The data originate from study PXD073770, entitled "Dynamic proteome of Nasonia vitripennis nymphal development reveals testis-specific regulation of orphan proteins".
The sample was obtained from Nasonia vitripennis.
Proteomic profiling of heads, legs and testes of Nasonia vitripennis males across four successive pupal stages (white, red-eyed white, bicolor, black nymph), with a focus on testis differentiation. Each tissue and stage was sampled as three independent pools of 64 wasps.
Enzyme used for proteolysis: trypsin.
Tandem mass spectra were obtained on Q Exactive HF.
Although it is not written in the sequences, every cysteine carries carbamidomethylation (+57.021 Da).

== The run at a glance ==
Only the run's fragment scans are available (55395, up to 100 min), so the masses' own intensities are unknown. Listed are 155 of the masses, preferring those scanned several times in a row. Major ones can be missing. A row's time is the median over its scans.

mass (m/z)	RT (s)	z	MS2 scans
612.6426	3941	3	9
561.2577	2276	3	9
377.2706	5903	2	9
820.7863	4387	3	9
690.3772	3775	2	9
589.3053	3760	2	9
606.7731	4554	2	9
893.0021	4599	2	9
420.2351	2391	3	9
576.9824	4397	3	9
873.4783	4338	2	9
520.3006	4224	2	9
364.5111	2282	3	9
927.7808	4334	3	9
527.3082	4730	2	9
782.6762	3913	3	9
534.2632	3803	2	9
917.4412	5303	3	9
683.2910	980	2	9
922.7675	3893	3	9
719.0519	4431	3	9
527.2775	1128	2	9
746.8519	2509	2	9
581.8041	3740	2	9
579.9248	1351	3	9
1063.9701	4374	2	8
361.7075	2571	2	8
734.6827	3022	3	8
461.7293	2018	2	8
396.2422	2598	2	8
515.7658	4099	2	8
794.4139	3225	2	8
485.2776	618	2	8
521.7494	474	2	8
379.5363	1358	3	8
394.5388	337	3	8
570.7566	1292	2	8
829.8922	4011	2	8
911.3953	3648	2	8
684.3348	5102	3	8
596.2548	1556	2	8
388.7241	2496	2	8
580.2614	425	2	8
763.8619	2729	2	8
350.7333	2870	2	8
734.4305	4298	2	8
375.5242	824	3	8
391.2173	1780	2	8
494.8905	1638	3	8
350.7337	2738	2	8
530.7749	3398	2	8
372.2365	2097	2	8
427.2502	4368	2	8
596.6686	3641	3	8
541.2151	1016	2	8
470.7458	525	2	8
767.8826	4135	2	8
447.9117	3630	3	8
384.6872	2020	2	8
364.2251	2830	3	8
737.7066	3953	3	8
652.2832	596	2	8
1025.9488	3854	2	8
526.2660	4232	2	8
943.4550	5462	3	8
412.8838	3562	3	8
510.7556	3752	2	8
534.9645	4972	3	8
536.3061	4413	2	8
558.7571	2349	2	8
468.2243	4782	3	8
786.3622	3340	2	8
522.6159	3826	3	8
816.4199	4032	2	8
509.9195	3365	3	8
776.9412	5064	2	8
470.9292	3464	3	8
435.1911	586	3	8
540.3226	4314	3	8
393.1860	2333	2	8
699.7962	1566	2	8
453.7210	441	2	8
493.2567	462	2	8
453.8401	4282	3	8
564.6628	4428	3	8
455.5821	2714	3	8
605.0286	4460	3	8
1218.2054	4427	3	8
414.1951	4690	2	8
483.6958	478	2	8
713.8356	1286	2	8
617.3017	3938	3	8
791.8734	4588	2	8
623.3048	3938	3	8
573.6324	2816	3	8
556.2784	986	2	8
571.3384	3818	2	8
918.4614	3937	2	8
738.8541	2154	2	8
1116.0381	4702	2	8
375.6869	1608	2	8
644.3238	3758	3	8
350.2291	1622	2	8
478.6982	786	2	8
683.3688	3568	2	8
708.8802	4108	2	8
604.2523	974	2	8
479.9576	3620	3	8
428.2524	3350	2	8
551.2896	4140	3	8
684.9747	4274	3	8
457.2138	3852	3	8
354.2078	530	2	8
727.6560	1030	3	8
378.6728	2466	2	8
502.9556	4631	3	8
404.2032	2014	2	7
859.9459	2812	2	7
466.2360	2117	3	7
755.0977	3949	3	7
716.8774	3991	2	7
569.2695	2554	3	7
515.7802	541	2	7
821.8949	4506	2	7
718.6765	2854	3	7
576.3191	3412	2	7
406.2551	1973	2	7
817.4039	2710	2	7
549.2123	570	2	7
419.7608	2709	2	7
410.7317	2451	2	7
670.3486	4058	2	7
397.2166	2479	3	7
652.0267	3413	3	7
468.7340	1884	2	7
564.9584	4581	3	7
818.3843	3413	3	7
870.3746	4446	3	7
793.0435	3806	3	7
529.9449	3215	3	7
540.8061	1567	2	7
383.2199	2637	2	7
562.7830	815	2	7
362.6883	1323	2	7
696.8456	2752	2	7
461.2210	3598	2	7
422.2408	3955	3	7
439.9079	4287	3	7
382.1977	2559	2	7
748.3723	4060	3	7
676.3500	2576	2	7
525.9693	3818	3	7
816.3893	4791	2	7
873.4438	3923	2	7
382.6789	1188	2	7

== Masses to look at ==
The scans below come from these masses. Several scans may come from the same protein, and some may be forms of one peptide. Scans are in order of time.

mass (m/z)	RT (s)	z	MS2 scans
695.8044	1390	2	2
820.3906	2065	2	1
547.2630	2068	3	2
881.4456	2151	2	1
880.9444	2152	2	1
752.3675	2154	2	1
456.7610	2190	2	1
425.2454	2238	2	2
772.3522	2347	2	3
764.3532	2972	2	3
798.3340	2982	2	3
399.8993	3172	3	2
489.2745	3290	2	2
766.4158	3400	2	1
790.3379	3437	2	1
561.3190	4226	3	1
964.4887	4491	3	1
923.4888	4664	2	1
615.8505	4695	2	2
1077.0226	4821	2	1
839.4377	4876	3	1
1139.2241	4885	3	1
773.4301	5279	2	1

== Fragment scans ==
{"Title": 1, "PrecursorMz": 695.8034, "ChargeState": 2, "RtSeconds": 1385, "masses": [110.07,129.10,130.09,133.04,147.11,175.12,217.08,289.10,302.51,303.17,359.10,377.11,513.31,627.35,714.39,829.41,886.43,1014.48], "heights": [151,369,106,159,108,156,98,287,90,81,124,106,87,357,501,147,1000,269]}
Proposed peptide: DTCQGDSGGPLQR - 99%
Source protein: chymotrypsin (A0A7M7HA42)
Identified fragments:
m/z 133.04: imm. C(cam)
m/z 175.12: y1
m/z 217.08: b2
m/z 289.10: CQ internal
m/z 303.17: y2
m/z 359.10: b3-18
m/z 377.11: b3
m/z 513.31: y4
m/z 627.35: y6
m/z 714.39: y7
m/z 829.41: y8
m/z 886.43: y9
m/z 1014.48: y10

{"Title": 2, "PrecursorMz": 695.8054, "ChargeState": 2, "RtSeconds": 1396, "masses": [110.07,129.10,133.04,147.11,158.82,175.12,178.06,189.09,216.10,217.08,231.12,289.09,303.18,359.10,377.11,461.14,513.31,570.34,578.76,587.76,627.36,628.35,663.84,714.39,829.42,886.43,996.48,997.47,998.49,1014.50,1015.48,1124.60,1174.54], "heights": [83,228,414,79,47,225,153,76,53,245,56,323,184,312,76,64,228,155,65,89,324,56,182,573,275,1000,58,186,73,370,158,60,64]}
Same precursor as scan 1 and at about the same time. Recurring here: scan 1's y1, y2, y4, y6, y7, y8, y9 and y10.
Proposed peptide: DTCQGDSGGPLQR - 99%
Source protein: chymotrypsin (A0A7M7HA42)
Identified fragments:
m/z 133.04: imm. C(cam)
m/z 175.12: y1
m/z 189.09: a2
m/z 217.08: b2
m/z 289.09: CQ internal
m/z 303.18: y2
m/z 359.10: b3-18
m/z 377.11: b3
m/z 461.14: CQGD internal
m/z 513.31: y4
m/z 570.34: y5
m/z 578.76: y11-18^2+
m/z 587.76: y11^2+
m/z 627.36: y6
m/z 714.39: y7
m/z 829.42: y8
m/z 886.43: y9
m/z 996.48: y10-18
m/z 997.47: y10-17
m/z 1014.50: y10
m/z 1174.54: y11

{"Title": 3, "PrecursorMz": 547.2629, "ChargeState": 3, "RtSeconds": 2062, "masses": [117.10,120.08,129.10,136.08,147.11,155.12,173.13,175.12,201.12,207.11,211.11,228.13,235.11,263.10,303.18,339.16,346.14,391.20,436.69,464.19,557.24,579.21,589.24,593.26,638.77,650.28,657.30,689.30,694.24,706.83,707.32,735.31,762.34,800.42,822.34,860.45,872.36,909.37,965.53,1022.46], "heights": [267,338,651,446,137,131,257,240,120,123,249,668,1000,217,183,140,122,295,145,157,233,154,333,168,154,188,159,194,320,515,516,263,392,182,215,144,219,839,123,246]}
Proposed peptide: VQLNYISKDDCER - 99%
Source protein: chymotrypsin (A0A7M7HA42)
Identified fragments:
m/z 136.08: imm. Y
m/z 173.13: IS-28 internal
m/z 175.12: y1
m/z 201.12: IS internal
m/z 211.11: b2-17
m/z 228.13: b2
m/z 391.20: LNY internal
m/z 464.19: y3
m/z 579.21: y4
m/z 593.26: y9^2+
m/z 650.28: y10^2+
m/z 694.24: y5
m/z 706.83: y11^2+
m/z 707.32: y11^2+ isotope
m/z 762.34: y12-17^2+
m/z 822.34: y6
m/z 909.37: y7
m/z 1022.46: y8

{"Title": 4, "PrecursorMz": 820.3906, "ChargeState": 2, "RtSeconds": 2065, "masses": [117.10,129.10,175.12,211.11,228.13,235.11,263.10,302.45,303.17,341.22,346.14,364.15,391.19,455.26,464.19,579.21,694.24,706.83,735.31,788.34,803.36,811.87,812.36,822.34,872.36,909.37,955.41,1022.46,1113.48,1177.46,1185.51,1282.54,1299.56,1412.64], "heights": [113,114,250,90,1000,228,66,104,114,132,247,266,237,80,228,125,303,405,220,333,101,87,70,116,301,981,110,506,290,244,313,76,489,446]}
Same neutral mass as scan 3, at another charge and at about the same time. The peaks in common include scan 3's y1, y3, y4, y5, y6, y7, y8 and y11^2+.
Proposed peptide: VQLNYISKDDCER - 99%
Source protein: chymotrypsin (A0A7M7HA42)
Identified fragments:
m/z 175.12: y1
m/z 211.11: b2-17
m/z 228.13: b2
m/z 341.22: b3
m/z 391.19: LNY internal
m/z 455.26: b4
m/z 464.19: y3
m/z 579.21: y4
m/z 694.24: y5
m/z 706.83: y11^2+
m/z 811.87: p-17^2+
m/z 822.34: y6
m/z 909.37: y7
m/z 1022.46: y8
m/z 1185.51: y9
m/z 1282.54: y10-17
m/z 1299.56: y10
m/z 1412.64: y11
Probably co-isolated: DFTVSAM(ox)HGDMEQR (2+), giving b2 263.10, y2 303.17, b3 364.15, y6 735.31, y7 872.36, y10 1177.46

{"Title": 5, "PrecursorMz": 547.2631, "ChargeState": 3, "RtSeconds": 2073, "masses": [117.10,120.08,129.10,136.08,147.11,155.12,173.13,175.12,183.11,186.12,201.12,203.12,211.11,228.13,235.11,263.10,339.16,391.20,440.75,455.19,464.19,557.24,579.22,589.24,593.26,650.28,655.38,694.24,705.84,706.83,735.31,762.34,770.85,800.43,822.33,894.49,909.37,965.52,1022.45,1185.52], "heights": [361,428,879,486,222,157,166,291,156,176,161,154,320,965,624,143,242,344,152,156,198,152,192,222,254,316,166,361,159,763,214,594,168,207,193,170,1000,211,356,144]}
The same precursor as scan 3 and at about the same time. The peaks in common include scan 3's y4, y5, y6, y7, y8, y9^2+, y10^2+ and y11^2+.
Proposed peptide: VQLNYISKDDCER - 99%
Source protein: chymotrypsin (A0A7M7HA42)
Identified fragments:
m/z 136.08: imm. Y
m/z 173.13: IS-28 internal
m/z 175.12: y1
m/z 183.11: IS-18 internal
m/z 201.12: IS internal
m/z 211.11: b2-17
m/z 228.13: b2
m/z 391.20: LNY internal
m/z 455.19: y7^2+
m/z 464.19: y3
m/z 579.22: y4
m/z 593.26: y9^2+
m/z 650.28: y10^2+
m/z 694.24: y5
m/z 706.83: y11^2+
m/z 762.34: y12-17^2+
m/z 770.85: y12^2+
m/z 800.43: b7-18
m/z 822.33: y6
m/z 909.37: y7
m/z 1022.45: y8
m/z 1185.52: y9

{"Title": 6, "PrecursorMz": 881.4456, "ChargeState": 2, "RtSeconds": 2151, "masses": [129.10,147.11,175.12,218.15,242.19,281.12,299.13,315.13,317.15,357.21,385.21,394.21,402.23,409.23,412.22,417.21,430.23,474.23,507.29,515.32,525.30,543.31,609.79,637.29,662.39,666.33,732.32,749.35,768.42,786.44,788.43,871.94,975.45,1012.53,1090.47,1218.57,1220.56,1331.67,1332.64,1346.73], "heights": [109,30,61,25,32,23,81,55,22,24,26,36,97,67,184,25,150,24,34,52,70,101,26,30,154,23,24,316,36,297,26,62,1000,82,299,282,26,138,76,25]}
Proposed peptide: AGSTLLKDPEPGYQER via the M+1 peak - 90%
Source protein: chymotrypsin (A0A7M7HA42)
Identified fragments:
m/z 175.12: y1
m/z 242.19: LK internal
m/z 299.13: b4-18
m/z 317.15: b4
m/z 357.21: LKD internal
m/z 385.21: b8-17^2+
m/z 402.23: a5
m/z 412.22: b5-18
m/z 430.23: b5
m/z 515.32: a6
m/z 525.30: b6-18
m/z 543.31: b6
m/z 609.79: y10^2+
m/z 666.33: y11^2+
m/z 732.32: y6-17
m/z 749.35: y6
m/z 768.42: b8-18
m/z 786.44: b8
m/z 871.94: p-18^2+
m/z 975.45: y8
m/z 1012.53: b10
m/z 1090.47: y9
m/z 1218.57: y10
m/z 1331.67: y11

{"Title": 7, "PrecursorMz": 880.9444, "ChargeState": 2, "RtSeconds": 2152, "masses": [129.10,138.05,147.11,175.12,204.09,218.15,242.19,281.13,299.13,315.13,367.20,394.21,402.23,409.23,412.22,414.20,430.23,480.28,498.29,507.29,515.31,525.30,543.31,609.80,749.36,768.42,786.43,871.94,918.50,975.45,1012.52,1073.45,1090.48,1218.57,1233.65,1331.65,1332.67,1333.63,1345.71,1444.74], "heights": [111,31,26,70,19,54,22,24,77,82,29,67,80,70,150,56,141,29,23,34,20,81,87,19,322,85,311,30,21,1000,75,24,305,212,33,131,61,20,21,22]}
Proposed peptide: AGSTLLKDPEPGYQER - 90%
Source protein: chymotrypsin (A0A7M7HA42)
Identified fragments:
m/z 175.12: y1
m/z 242.19: LK internal
m/z 299.13: b4-18
m/z 402.23: a5
m/z 412.22: b5-18
m/z 430.23: b5
m/z 515.31: a6
m/z 525.30: b6-18
m/z 543.31: b6
m/z 609.80: y10^2+
m/z 749.36: y6
m/z 768.42: b8-18
m/z 786.43: b8
m/z 871.94: p-18^2+
m/z 975.45: y8
m/z 1012.52: b10
m/z 1073.45: y9-17
m/z 1090.48: y9
m/z 1218.57: y10
m/z 1331.65: y11
m/z 1444.74: y12

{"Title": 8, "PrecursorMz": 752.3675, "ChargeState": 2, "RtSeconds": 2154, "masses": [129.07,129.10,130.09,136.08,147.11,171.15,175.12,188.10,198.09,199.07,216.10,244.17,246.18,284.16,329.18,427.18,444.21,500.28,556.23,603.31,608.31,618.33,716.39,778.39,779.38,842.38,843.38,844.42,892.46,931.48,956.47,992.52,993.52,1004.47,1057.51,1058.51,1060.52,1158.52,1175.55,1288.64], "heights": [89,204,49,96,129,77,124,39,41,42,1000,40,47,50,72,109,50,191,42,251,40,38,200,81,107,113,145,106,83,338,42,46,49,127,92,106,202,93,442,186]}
Proposed peptide: TNIDESQINNEVK - 99%
Source protein: deoxyribose-phosphate aldolase (100113522, A0A7M7LR85)
Identified fragments:
m/z 129.10: y1-18
m/z 130.09: y1-17
m/z 147.11: y1
m/z 188.10: a2
m/z 198.09: b2-18
m/z 199.07: b2-17
m/z 216.10: b2
m/z 246.18: y2
m/z 329.18: b3
m/z 427.18: b4-17
m/z 444.21: b4
m/z 556.23: b5-17
m/z 603.31: y5
m/z 716.39: y6
m/z 931.48: y8
m/z 1060.52: y9
m/z 1158.52: y10-17
m/z 1175.55: y10
m/z 1288.64: y11

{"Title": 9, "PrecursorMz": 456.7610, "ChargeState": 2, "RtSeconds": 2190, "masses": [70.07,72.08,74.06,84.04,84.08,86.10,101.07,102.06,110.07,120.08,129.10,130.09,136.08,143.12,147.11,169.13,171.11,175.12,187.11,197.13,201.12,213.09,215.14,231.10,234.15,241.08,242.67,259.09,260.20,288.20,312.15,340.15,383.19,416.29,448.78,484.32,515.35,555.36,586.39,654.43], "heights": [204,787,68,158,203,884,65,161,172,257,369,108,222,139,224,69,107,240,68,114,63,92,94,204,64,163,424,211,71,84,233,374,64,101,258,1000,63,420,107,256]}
Proposed peptide: EEVAPVLR - 99%
Source protein: chymotrypsin (A0A7M7HA42)
Identified fragments:
m/z 70.07: imm. P
m/z 72.08: imm. V
m/z 84.04: imm. E-18
m/z 86.10: imm. L/I
m/z 102.06: a1
m/z 143.12: VA-28 internal
m/z 169.13: PV-28 internal
m/z 171.11: VA internal
m/z 175.12: y1
m/z 197.13: PV internal
m/z 231.10: a2
m/z 241.08: b2-18
m/z 242.67: y4^2+
m/z 259.09: b2
m/z 288.20: y2
m/z 340.15: b3-18
m/z 484.32: y4
m/z 555.36: y5
m/z 654.43: y6

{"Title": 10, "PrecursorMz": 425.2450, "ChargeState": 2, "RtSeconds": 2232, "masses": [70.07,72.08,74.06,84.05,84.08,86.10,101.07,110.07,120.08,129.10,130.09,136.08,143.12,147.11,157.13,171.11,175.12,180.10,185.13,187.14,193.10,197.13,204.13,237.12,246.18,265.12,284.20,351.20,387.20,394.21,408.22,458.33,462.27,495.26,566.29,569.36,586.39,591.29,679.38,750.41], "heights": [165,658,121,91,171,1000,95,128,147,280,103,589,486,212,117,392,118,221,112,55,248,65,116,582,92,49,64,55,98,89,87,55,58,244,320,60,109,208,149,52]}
Proposed peptide: VAIASGFGK - 99%
Source protein: chymotrypsin (A0A7M7HA42)
Identified fragments:
m/z 72.08: imm. V
m/z 84.08: imm. K-17
m/z 86.10: imm. L/I
m/z 120.08: imm. F
m/z 129.10: y1-18
m/z 130.09: y1-17
m/z 143.12: a2
m/z 147.11: y1
m/z 157.13: AI-28 internal
m/z 171.11: b2
m/z 185.13: AI internal
m/z 204.13: y2
m/z 284.20: b3
m/z 351.20: y3
m/z 408.22: y4
m/z 495.26: y5
m/z 566.29: y6
m/z 679.38: y7
m/z 750.41: y8

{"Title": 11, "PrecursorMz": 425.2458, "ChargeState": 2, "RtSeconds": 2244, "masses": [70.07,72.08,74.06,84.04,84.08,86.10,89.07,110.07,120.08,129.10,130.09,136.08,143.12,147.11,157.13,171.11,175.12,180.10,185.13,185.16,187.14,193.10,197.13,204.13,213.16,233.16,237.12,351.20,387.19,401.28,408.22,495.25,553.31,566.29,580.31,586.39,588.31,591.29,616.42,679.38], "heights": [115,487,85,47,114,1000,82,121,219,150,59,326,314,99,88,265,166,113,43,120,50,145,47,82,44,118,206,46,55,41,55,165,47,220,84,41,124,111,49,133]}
Same precursor as scan 10 and at about the same time. Shared peaks include scan 10's b2, y1, y2, y3, y4, y5, y6 and y7.
Proposed peptide: VAIASGFGK - 99%
Source protein: chymotrypsin (A0A7M7HA42)
Identified fragments:
m/z 72.08: imm. V
m/z 84.08: imm. K-17
m/z 86.10: imm. L/I
m/z 120.08: imm. F
m/z 129.10: y1-18
m/z 130.09: y1-17
m/z 143.12: a2
m/z 147.11: y1
m/z 157.13: AI-28 internal
m/z 171.11: b2
m/z 185.13: AI internal
m/z 204.13: y2
m/z 351.20: y3
m/z 408.22: y4
m/z 495.25: y5
m/z 566.29: y6
m/z 679.38: y7

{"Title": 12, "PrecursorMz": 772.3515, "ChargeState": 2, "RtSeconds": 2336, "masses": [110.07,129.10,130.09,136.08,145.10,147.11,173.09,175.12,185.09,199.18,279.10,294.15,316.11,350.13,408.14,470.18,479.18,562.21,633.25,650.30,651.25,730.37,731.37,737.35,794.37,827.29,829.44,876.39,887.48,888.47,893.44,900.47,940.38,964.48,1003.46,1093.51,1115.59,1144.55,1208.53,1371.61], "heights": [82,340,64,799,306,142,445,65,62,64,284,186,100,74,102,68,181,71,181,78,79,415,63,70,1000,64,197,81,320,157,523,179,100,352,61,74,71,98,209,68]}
Proposed peptide: TAYDEAVGSNELM(ox)K - 99%
Source protein: chymotrypsin (A0A7M7HA42)
Identified fragments:
m/z 129.10: y1-18
m/z 130.09: y1-17
m/z 136.08: imm. Y
m/z 145.10: a2
m/z 147.11: y1
m/z 173.09: b2
m/z 279.10: YD internal
m/z 294.15: y2
m/z 316.11: DEA internal
m/z 408.14: YDE internal
m/z 479.18: AYDE internal
m/z 562.21: b5-18
m/z 633.25: b6-18
m/z 651.25: b6
m/z 730.37: y7-64
m/z 737.35: y6
m/z 794.37: y7
m/z 829.44: y8-64
m/z 893.44: y8
m/z 964.48: y9
m/z 1093.51: y10
m/z 1144.55: y11-64
m/z 1208.53: y11
m/z 1371.61: y12

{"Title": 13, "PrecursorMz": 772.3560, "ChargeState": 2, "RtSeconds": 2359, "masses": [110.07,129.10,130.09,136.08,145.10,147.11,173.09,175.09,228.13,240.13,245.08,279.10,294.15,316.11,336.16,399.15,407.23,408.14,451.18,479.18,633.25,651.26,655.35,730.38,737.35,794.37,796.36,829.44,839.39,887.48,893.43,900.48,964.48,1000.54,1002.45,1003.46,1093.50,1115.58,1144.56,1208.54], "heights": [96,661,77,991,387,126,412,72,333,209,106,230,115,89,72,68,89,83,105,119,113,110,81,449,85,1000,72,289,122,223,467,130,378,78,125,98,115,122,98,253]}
The same precursor as scan 12 and at about the same time. Recurring here: that scan's b6, y1, y2, y6, y7, y8, y9 and y11.
Proposed peptide: TAYDEAVGSNELM(ox)K - 90%
Source protein: chymotrypsin (A0A7M7HA42)
Identified fragments:
m/z 129.10: y1-18
m/z 130.09: y1-17
m/z 136.08: imm. Y
m/z 145.10: a2
m/z 147.11: y1
m/z 173.09: b2
m/z 228.13: AVG internal
m/z 245.08: DE internal
m/z 279.10: YD internal
m/z 294.15: y2
m/z 316.11: DEA internal
m/z 336.16: b3
m/z 407.23: y3
m/z 408.14: YDE internal
m/z 451.18: b4
m/z 479.18: AYDE internal
m/z 633.25: b6-18
m/z 651.26: b6
m/z 737.35: y6
m/z 794.37: y7
m/z 829.44: y8-64
m/z 893.43: y8
m/z 964.48: y9
m/z 1208.54: y11

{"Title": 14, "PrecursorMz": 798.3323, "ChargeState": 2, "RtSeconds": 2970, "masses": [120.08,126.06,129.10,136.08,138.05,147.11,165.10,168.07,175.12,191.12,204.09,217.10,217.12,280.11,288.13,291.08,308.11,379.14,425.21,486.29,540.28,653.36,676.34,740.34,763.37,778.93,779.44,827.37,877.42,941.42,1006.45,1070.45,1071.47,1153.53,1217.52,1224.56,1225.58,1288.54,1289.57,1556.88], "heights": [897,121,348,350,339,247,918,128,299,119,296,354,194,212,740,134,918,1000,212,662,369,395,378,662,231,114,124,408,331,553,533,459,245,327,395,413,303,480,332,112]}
Proposed peptide: FCAFENSPAM(ox)YSR - 99%
Source protein: chymotrypsin (A0A7M7HA42)
Identified fragments:
m/z 120.08: imm. F
m/z 136.08: imm. Y
m/z 175.12: y1
m/z 280.11: a2
m/z 308.11: b2
m/z 379.14: b3
m/z 425.21: y3
m/z 676.34: y6-64
m/z 740.34: y6
m/z 763.37: y7-64
m/z 827.37: y7
m/z 941.42: y8
m/z 1006.45: y9-64
m/z 1070.45: y9
m/z 1153.53: y10-64
m/z 1217.52: y10
m/z 1224.56: y11-64

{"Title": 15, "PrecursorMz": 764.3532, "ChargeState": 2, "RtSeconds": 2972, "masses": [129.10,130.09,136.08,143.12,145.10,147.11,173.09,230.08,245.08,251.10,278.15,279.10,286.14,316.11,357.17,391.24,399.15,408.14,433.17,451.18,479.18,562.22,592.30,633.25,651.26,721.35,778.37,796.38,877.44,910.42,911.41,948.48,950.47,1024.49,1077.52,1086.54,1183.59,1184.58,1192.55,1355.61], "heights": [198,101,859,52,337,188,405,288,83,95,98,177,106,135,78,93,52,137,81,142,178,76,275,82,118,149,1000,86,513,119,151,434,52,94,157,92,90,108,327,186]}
Compared with scan 12, this peptide measures about 16.00 Da lighter. The peaks in common include scan 12's b2, b6 and y1. Moved by the same mass: scan 12's y2 to 278.15, y6 to 721.35, y7 to 778.37, y8 to 877.44, y9 to 948.48.
Proposed peptide: TAYDEAVGSNELMK - 99%
Source protein: chymotrypsin (A0A7M7HA42)
Identified fragments:
m/z 129.10: y1-18
m/z 130.09: y1-17
m/z 136.08: imm. Y
m/z 145.10: a2
m/z 147.11: y1
m/z 173.09: b2
m/z 245.08: DE internal
m/z 251.10: YD-28 internal
m/z 278.15: y2
m/z 279.10: YD internal
m/z 316.11: DEA internal
m/z 357.17: NEL internal
m/z 391.24: y3
m/z 408.14: YDE internal
m/z 433.17: b4-18
m/z 451.18: b4
m/z 479.18: AYDE internal
m/z 562.22: b5-18
m/z 633.25: b6-18
m/z 651.26: b6
m/z 721.35: y6
m/z 778.37: y7
m/z 877.44: y8
m/z 948.48: y9
m/z 1077.52: y10
m/z 1192.55: y11
m/z 1355.61: y12

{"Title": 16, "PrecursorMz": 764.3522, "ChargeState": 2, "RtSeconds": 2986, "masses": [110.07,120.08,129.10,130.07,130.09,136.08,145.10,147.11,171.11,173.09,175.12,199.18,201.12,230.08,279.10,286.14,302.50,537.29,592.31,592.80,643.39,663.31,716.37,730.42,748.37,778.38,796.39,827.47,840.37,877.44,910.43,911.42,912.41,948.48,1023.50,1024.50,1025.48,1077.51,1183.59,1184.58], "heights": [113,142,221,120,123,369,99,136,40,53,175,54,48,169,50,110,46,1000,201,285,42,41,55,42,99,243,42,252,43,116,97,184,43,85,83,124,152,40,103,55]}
The same precursor as scan 15 and at about the same time. The peaks in common include that scan's b2, y1, y7, y8, y9 and y10.
Proposed peptide: TAYDEAVGSNELMK - 90%
Source protein: chymotrypsin (A0A7M7HA42)
Identified fragments:
m/z 129.10: y1-18
m/z 130.09: y1-17
m/z 136.08: imm. Y
m/z 145.10: a2
m/z 147.11: y1
m/z 173.09: b2
m/z 778.38: y7
m/z 877.44: y8
m/z 948.48: y9
m/z 1077.51: y10

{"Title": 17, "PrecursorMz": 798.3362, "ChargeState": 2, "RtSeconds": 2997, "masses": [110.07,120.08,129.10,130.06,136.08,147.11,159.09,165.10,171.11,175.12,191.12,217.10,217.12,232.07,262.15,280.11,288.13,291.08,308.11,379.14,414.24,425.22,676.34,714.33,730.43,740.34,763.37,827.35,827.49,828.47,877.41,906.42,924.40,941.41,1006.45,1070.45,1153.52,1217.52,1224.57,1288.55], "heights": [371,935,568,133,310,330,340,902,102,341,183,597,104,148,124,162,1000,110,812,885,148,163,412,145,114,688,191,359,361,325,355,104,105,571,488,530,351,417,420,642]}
The same precursor as scan 14 and at about the same time. Recurring here: scan 14's b2, b3, y1, y3, y6, y8, y9 and y10.
Proposed peptide: FCAFENSPAM(ox)YSR - 99%
Source protein: chymotrypsin (A0A7M7HA42)
Identified fragments:
m/z 120.08: imm. F
m/z 136.08: imm. Y
m/z 175.12: y1
m/z 232.07: CA internal
m/z 262.15: y2
m/z 280.11: a2
m/z 308.11: b2
m/z 379.14: b3
m/z 425.22: y3
m/z 676.34: y6-64
m/z 740.34: y6
m/z 763.37: y7-64
m/z 877.41: y8-64
m/z 941.41: y8
m/z 1006.45: y9-64
m/z 1070.45: y9
m/z 1153.52: y10-64
m/z 1217.52: y10
m/z 1224.57: y11-64
m/z 1288.55: y11

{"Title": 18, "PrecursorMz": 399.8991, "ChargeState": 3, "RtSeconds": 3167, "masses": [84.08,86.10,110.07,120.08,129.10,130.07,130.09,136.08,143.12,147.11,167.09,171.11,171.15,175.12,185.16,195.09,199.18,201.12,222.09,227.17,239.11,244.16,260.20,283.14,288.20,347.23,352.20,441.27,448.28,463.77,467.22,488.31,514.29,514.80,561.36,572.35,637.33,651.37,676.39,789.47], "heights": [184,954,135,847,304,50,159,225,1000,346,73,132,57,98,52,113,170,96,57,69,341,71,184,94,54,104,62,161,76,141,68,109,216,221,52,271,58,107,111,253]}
Proposed peptide: GITHLDLTSLK - 99%
Source protein: deoxyribose-phosphate aldolase (100113522, A0A7M7LR85)
Identified fragments:
m/z 84.08: imm. K-17
m/z 86.10: imm. L/I
m/z 110.07: imm. H
m/z 129.10: y1-18
m/z 130.09: y1-17
m/z 143.12: a2
m/z 147.11: y1
m/z 171.11: b2
m/z 201.12: SL internal
m/z 239.11: TH internal
m/z 244.16: a3
m/z 260.20: y2
m/z 347.23: y3
m/z 352.20: ITH internal
m/z 448.28: y4
m/z 463.77: y8^2+
m/z 467.22: THLD internal
m/z 514.29: y9^2+
m/z 514.80: y9^2+ isotope
m/z 561.36: y5
m/z 637.33: b6
m/z 676.39: y6
m/z 789.47: y7

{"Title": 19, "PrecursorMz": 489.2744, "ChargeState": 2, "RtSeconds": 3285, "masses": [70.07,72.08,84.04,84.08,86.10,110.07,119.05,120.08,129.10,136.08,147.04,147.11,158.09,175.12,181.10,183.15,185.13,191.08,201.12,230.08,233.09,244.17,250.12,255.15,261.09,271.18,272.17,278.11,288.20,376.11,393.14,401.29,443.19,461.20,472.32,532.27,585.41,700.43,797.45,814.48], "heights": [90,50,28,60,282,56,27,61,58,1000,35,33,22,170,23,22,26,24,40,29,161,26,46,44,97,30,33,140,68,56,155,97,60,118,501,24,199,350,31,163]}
Proposed peptide: YNDIALLR - 99%
Source protein: chymotrypsin (A0A7M7HA42)
Identified fragments:
m/z 86.10: imm. L/I
m/z 136.08: imm. Y
m/z 158.09: y1-17
m/z 175.12: y1
m/z 185.13: IA internal
m/z 230.08: ND internal
m/z 250.12: a2
m/z 261.09: b2-17
m/z 271.18: y2-17
m/z 278.11: b2
m/z 288.20: y2
m/z 376.11: b3-17
m/z 393.14: b3
m/z 401.29: y3
m/z 472.32: y4
m/z 585.41: y5
m/z 700.43: y6
m/z 797.45: y7-17
m/z 814.48: y7

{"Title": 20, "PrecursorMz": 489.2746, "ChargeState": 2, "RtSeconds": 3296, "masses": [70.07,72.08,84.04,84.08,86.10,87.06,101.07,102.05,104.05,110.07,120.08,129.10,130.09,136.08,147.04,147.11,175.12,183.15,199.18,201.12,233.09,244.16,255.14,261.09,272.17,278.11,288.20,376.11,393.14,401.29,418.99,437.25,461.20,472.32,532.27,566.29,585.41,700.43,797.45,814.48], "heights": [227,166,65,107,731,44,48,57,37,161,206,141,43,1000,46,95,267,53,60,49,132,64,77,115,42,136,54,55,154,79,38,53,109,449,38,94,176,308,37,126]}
Same precursor as scan 19 and at about the same time. Recurring here: that scan's b3, y1, y2, y3, y4, y5, y6 and y7.
Proposed peptide: YNDIALLR - 99%
Source protein: chymotrypsin (A0A7M7HA42)
Identified fragments:
m/z 86.10: imm. L/I
m/z 87.06: imm. N
m/z 136.08: imm. Y
m/z 175.12: y1
m/z 261.09: b2-17
m/z 278.11: b2
m/z 288.20: y2
m/z 376.11: b3-17
m/z 393.14: b3
m/z 401.29: y3
m/z 472.32: y4
m/z 585.41: y5
m/z 700.43: y6
m/z 797.45: y7-17
m/z 814.48: y7

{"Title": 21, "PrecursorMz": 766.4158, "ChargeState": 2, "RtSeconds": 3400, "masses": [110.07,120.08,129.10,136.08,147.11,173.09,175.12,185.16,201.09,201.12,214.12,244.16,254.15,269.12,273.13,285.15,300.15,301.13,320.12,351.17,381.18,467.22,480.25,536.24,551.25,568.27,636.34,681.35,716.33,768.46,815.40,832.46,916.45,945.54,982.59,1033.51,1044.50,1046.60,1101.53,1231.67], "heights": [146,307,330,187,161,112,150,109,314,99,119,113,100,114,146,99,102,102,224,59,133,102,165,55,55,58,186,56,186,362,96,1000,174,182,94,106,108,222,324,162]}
Proposed peptide: EAVNATLPVGVVM(ox)SK via the M+1 peak - 99%
Source protein: deoxyribose-phosphate aldolase (100113522, A0A7M7LR85)
Identified fragments:
m/z 129.10: y1-18
m/z 147.11: y1
m/z 173.09: a2
m/z 201.09: b2
m/z 214.12: VN internal
m/z 254.15: PVG internal
m/z 285.15: AVN internal
m/z 300.15: b3
m/z 381.18: y3
m/z 467.22: b5-18
m/z 480.25: y4
m/z 568.27: b6-18
m/z 636.34: y6
m/z 681.35: b7-18
m/z 768.46: y8-64
m/z 832.46: y8
m/z 945.54: y9
m/z 982.59: y10-64
m/z 1046.60: y10
m/z 1231.67: y12

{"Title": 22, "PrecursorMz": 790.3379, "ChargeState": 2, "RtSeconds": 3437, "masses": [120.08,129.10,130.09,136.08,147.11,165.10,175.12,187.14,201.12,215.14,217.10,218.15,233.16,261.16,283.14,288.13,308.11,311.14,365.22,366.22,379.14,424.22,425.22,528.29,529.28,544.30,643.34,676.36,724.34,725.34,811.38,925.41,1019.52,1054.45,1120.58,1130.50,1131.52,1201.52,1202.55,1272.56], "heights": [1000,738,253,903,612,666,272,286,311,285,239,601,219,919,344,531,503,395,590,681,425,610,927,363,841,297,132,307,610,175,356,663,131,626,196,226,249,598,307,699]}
Against scan 14, the neutral mass is about 15.99 Da lighter. Recurring here: that scan's b2, b3 and y1. Moved by the same mass: scan 14's y6 to 724.34, y7 to 811.38, y8 to 925.41, y9 to 1054.45, y10 to 1201.52.
Proposed peptide: FCAFENSPAMYSR - 99%
Source protein: chymotrypsin (A0A7M7HA42)
Identified fragments:
m/z 120.08: imm. F
m/z 136.08: imm. Y
m/z 175.12: y1
m/z 308.11: b2
m/z 379.14: b3
m/z 724.34: y6
m/z 811.38: y7
m/z 925.41: y8
m/z 1054.45: y9
m/z 1201.52: y10
m/z 1272.56: y11

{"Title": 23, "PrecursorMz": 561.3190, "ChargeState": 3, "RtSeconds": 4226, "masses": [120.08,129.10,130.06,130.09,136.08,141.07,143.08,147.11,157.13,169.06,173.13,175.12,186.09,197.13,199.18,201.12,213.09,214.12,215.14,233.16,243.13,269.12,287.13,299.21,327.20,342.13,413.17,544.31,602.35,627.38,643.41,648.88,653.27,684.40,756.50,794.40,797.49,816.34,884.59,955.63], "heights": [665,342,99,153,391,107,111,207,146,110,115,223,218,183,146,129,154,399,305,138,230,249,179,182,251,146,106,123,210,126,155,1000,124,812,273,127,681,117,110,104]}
Proposed peptide: ANTVPDEAKLELLLR - 99%
Source protein: deoxyribose-phosphate aldolase (100113522, A0A7M7LR85)
Identified fragments:
m/z 169.06: b2-17
m/z 175.12: y1
m/z 186.09: b2
m/z 269.12: b3-18
m/z 287.13: b3
m/z 342.13: PDE internal
m/z 413.17: PDEA internal
m/z 643.41: y5
m/z 648.88: y11^2+
m/z 756.50: y6
m/z 884.59: y7
m/z 955.63: y8

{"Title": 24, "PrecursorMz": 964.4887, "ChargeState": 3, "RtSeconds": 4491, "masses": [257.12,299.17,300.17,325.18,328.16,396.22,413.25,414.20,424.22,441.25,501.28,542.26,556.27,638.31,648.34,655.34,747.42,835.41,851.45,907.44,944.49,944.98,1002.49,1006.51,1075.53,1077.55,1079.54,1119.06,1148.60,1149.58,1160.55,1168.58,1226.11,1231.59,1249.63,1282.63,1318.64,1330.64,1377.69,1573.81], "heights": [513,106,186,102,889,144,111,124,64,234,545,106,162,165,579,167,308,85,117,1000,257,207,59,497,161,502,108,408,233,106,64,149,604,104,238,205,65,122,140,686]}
Proposed peptide: AANAIDVSFDGEKPVQTAAVCVFPASAR - 90%
Source protein: deoxyribose-phosphate aldolase (100113522, A0A7M7LR85)
Identified fragments:
m/z 257.12: b3
m/z 299.17: NAI internal
m/z 300.17: a4
m/z 325.18: PVQ internal
m/z 328.16: b4
m/z 413.25: a5
m/z 414.20: NAID internal
m/z 424.22: b5-17
m/z 441.25: b5
m/z 501.28: y5
m/z 556.27: b6
m/z 638.31: b7-17
m/z 648.34: y6
m/z 655.34: b7
m/z 747.42: y7
m/z 851.45: y16^2+
m/z 907.44: y8
m/z 944.49: y18^2+
m/z 1006.51: y9
m/z 1075.53: y20^2+
m/z 1077.55: y10
m/z 1119.06: y21^2+
m/z 1148.60: y11
m/z 1168.58: y22^2+
m/z 1226.11: y23^2+
m/z 1249.63: y12
m/z 1282.63: y24^2+
m/z 1318.64: b13
m/z 1377.69: y13
m/z 1573.81: y15

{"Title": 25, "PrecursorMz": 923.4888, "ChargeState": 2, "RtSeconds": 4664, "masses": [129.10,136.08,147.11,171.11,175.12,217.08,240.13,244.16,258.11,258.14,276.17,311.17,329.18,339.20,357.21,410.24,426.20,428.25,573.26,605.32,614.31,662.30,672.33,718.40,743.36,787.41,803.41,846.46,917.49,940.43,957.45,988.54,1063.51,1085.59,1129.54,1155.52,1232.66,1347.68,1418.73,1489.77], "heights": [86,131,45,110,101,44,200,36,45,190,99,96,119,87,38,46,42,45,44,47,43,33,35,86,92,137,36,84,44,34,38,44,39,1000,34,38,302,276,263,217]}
Proposed peptide: VASVAADFPAAQLSLETR - 99%
Source protein: deoxyribose-phosphate aldolase (100113522, A0A7M7LR85)
Identified fragments:
m/z 171.11: b2
m/z 175.12: y1
m/z 240.13: b3-18
m/z 258.14: b3
m/z 276.17: y2
m/z 311.17: QLS-18 internal
m/z 329.18: QLS internal
m/z 339.20: b4-18
m/z 357.21: b4
m/z 410.24: b5-18
m/z 428.25: b5
m/z 605.32: y5
m/z 614.31: b7
m/z 718.40: y6
m/z 743.36: b8-18
m/z 846.46: y7
m/z 917.49: y8
m/z 988.54: y9
m/z 1085.59: y10
m/z 1232.66: y11
m/z 1347.68: y12
m/z 1418.73: y13
m/z 1489.77: y14

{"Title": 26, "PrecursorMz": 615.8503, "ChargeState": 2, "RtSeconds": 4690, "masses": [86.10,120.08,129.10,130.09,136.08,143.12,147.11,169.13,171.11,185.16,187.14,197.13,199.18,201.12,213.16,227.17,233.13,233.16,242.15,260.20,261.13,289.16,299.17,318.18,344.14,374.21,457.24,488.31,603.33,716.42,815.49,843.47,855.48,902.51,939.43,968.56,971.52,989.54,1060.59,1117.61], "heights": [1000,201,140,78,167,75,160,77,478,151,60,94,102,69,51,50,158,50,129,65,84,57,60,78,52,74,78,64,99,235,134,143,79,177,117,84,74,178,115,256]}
Proposed peptide: IGASSVLDDIIK - 99%
Source protein: deoxyribose-phosphate aldolase (100113522, A0A7M7LR85)
Identified fragments:
m/z 86.10: imm. L/I
m/z 129.10: y1-18
m/z 130.09: y1-17
m/z 143.12: a2
m/z 147.11: y1
m/z 171.11: b2
m/z 185.16: VL-28 internal
m/z 199.18: II-28 internal
m/z 213.16: VL internal
m/z 227.17: II internal
m/z 242.15: b3
m/z 260.20: y2
m/z 344.14: LDD internal
m/z 488.31: y4
m/z 603.33: y5
m/z 716.42: y6
m/z 815.49: y7
m/z 902.51: y8
m/z 989.54: y9
m/z 1060.59: y10
m/z 1117.61: y11

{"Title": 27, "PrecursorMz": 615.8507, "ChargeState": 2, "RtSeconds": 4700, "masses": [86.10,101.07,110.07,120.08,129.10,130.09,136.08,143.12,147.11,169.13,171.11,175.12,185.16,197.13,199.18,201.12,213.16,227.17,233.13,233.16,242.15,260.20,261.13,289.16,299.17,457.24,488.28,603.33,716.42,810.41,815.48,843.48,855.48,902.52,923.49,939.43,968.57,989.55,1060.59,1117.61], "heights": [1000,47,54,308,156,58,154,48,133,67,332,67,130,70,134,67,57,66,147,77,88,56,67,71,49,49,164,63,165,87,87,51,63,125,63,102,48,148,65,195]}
The same precursor as scan 26 and at about the same time. Recurring here: that scan's y2, y5, y6, y7, y8, y9, y10 and y11.
Proposed peptide: IGASSVLDDIIK - 99%
Source protein: deoxyribose-phosphate aldolase (100113522, A0A7M7LR85)
Identified fragments:
m/z 86.10: imm. L/I
m/z 129.10: y1-18
m/z 130.09: y1-17
m/z 143.12: a2
m/z 147.11: y1
m/z 171.11: b2
m/z 185.16: VL-28 internal
m/z 199.18: II-28 internal
m/z 213.16: VL internal
m/z 227.17: II internal
m/z 242.15: b3
m/z 260.20: y2
m/z 603.33: y5
m/z 716.42: y6
m/z 815.48: y7
m/z 902.52: y8
m/z 989.55: y9
m/z 1060.59: y10
m/z 1117.61: y11

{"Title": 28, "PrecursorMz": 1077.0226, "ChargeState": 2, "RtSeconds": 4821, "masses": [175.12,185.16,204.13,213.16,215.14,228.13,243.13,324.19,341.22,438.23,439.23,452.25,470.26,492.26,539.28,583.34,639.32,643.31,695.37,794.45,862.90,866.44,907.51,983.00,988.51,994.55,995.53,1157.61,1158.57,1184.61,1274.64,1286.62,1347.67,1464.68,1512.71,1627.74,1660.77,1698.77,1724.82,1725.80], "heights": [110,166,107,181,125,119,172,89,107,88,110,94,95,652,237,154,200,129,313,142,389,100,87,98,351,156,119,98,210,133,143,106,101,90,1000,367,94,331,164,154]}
Proposed peptide: VLSEPYCM(ox)YSLVGVTSFGK - 99%
Source protein: chymotrypsin (A0A7M7HA42)
Identified fragments:
m/z 185.16: a2
m/z 204.13: y2
m/z 213.16: b2
m/z 438.23: y4
m/z 539.28: y5
m/z 695.37: y7
m/z 794.45: y8
m/z 862.90: y15^2+
m/z 907.51: y9
m/z 994.55: y10
m/z 1157.61: y11
m/z 1464.68: y13
m/z 1627.74: y14
m/z 1724.82: y15

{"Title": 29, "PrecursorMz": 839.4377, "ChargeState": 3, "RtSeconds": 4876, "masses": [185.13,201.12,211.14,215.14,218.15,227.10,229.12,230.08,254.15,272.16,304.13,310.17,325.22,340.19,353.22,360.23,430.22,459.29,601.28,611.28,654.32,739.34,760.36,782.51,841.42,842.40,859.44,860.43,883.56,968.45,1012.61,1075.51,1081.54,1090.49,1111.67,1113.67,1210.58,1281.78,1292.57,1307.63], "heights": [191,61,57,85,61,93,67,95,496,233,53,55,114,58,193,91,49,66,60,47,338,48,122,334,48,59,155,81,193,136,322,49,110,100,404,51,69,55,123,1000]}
Proposed peptide: M(ox)GVQTNLVSECGIVETPLIVGGVK - 99%
Source protein: chymotrypsin (A0A7M7HA42)
Identified fragments:
m/z 304.13: b3
m/z 360.23: y4
m/z 459.29: y5
m/z 760.36: b7
m/z 782.51: y8
m/z 841.42: b8-18
m/z 842.40: b8-17
m/z 859.44: b8
m/z 883.56: y9
m/z 1012.61: y10
m/z 1075.51: b10
m/z 1111.67: y11
m/z 1281.78: y13
m/z 1292.57: b12

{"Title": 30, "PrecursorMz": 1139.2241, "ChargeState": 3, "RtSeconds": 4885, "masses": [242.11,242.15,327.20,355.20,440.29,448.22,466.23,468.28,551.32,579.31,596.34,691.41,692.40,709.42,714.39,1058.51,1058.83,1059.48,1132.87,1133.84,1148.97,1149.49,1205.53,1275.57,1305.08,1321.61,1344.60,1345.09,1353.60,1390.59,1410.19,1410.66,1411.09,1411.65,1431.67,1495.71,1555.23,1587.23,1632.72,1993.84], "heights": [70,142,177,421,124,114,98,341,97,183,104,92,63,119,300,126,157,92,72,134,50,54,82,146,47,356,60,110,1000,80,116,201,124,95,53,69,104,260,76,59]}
Proposed peptide: QLPSGLIPSLLCAGVM(ox)EGGKDTCQGDSGGPLQR via the M+1 peak - 90%
Source protein: chymotrypsin (A0A7M7HA42)
Identified fragments:
m/z 242.11: PSG internal
m/z 242.15: b2
m/z 355.20: LPSG internal
m/z 466.23: b5-17
m/z 468.28: PSGLI internal
m/z 579.31: b6-17
m/z 596.34: b6
m/z 691.41: b7-18
m/z 692.40: b7-17
m/z 709.42: b7
m/z 714.39: y7
m/z 1059.48: y21-18^2+
m/z 1132.87: p-18^3+
m/z 1275.57: y12
m/z 1305.08: y25^2+
m/z 1321.61: y26-64^2+
m/z 1344.60: y26-18^2+
m/z 1345.09: y26-17^2+
m/z 1353.60: y26^2+
m/z 1390.59: y13
m/z 1410.19: y27^2+
m/z 1587.23: y31^2+
m/z 1632.72: y16

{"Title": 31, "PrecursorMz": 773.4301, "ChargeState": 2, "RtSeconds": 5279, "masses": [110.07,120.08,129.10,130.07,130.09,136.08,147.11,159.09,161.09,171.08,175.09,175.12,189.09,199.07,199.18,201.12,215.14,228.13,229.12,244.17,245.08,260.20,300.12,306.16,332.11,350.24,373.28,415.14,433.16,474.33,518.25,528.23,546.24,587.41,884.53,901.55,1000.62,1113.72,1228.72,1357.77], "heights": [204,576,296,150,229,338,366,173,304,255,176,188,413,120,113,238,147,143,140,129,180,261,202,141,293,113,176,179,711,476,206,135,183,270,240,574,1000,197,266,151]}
Proposed peptide: TSEDIVQWLTLIK - 99%
Source protein: deoxyribose-phosphate aldolase (100113522, A0A7M7LR85)
Identified fragments:
m/z 129.10: y1-18
m/z 130.09: y1-17
m/z 147.11: y1
m/z 159.09: imm. W
m/z 161.09: a2
m/z 171.08: b2-18
m/z 189.09: b2
m/z 201.12: DI-28 internal
m/z 215.14: LT internal
m/z 228.13: VQ internal
m/z 229.12: DI internal
m/z 245.08: ED internal
m/z 260.20: y2
m/z 300.12: b3-18
m/z 332.11: SED internal
m/z 373.28: y3
m/z 415.14: b4-18
m/z 433.16: b4
m/z 474.33: y4
m/z 518.25: a5
m/z 528.23: b5-18
m/z 546.24: b5
m/z 587.41: y5
m/z 884.53: y7-17
m/z 901.55: y7
m/z 1000.62: y8
m/z 1228.72: y10
m/z 1357.77: y11

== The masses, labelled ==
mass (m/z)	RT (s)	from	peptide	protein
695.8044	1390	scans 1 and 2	DTCQGDSGGPLQR	chymotrypsin (A0A7M7HA42)
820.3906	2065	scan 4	VQLNYISKDDCER	chymotrypsin (A0A7M7HA42)
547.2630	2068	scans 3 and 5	VQLNYISKDDCER	chymotrypsin (A0A7M7HA42)
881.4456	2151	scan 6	AGSTLLKDPEPGYQER via the M+1 peak	chymotrypsin (A0A7M7HA42)
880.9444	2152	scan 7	AGSTLLKDPEPGYQER	chymotrypsin (A0A7M7HA42)
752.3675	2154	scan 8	TNIDESQINNEVK	deoxyribose-phosphate aldolase (A0A7M7LR85)
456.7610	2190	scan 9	EEVAPVLR	chymotrypsin (A0A7M7HA42)
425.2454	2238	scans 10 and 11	VAIASGFGK	chymotrypsin (A0A7M7HA42)
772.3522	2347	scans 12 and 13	TAYDEAVGSNELM(ox)K	chymotrypsin (A0A7M7HA42)
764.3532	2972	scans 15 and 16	TAYDEAVGSNELMK	chymotrypsin (A0A7M7HA42)
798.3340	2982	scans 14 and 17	FCAFENSPAM(ox)YSR	chymotrypsin (A0A7M7HA42)
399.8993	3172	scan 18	GITHLDLTSLK	deoxyribose-phosphate aldolase (A0A7M7LR85)
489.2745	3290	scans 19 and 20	YNDIALLR	chymotrypsin (A0A7M7HA42)
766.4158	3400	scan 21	EAVNATLPVGVVM(ox)SK via the M+1 peak	deoxyribose-phosphate aldolase (A0A7M7LR85)
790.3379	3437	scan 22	FCAFENSPAMYSR	chymotrypsin (A0A7M7HA42)
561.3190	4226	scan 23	ANTVPDEAKLELLLR	deoxyribose-phosphate aldolase (A0A7M7LR85)
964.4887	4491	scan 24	AANAIDVSFDGEKPVQTAAVCVFPASAR	deoxyribose-phosphate aldolase (A0A7M7LR85)
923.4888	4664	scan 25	VASVAADFPAAQLSLETR	deoxyribose-phosphate aldolase (A0A7M7LR85)
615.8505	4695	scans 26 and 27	IGASSVLDDIIK	deoxyribose-phosphate aldolase (A0A7M7LR85)
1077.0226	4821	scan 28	VLSEPYCM(ox)YSLVGVTSFGK	chymotrypsin (A0A7M7HA42)
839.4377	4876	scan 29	M(ox)GVQTNLVSECGIVETPLIVGGVK	chymotrypsin (A0A7M7HA42)
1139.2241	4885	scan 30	QLPSGLIPSLLCAGVM(ox)EGGKDTCQGDSGGPLQR via the M+1 peak	chymotrypsin (A0A7M7HA42)
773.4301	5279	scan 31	TSEDIVQWLTLIK	deoxyribose-phosphate aldolase (A0A7M7LR85)

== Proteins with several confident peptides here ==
- Scans 1, 2, 3, 4, 5, 6, 7, 9, 10, 11, 12, 13, 14, 15, 16, 17, 19, 20, 22, 28, 29 and 30: 11 peptides of chymotrypsin (A0A7M7HA42). These scans cover residues 45-76, 138-153, 170-177, 203-238 and 248-312 of its 329 residues.
- Scans 8, 18, 21, 23, 24, 25, 26, 27 and 31: 8 peptides of deoxyribose-phosphate aldolase (100113522, A0A7M7LR85). These scans cover residues 18-30, 36-61, 76-103, 120-137, 222-236, 259-271 and 286-297 of its 304 residues.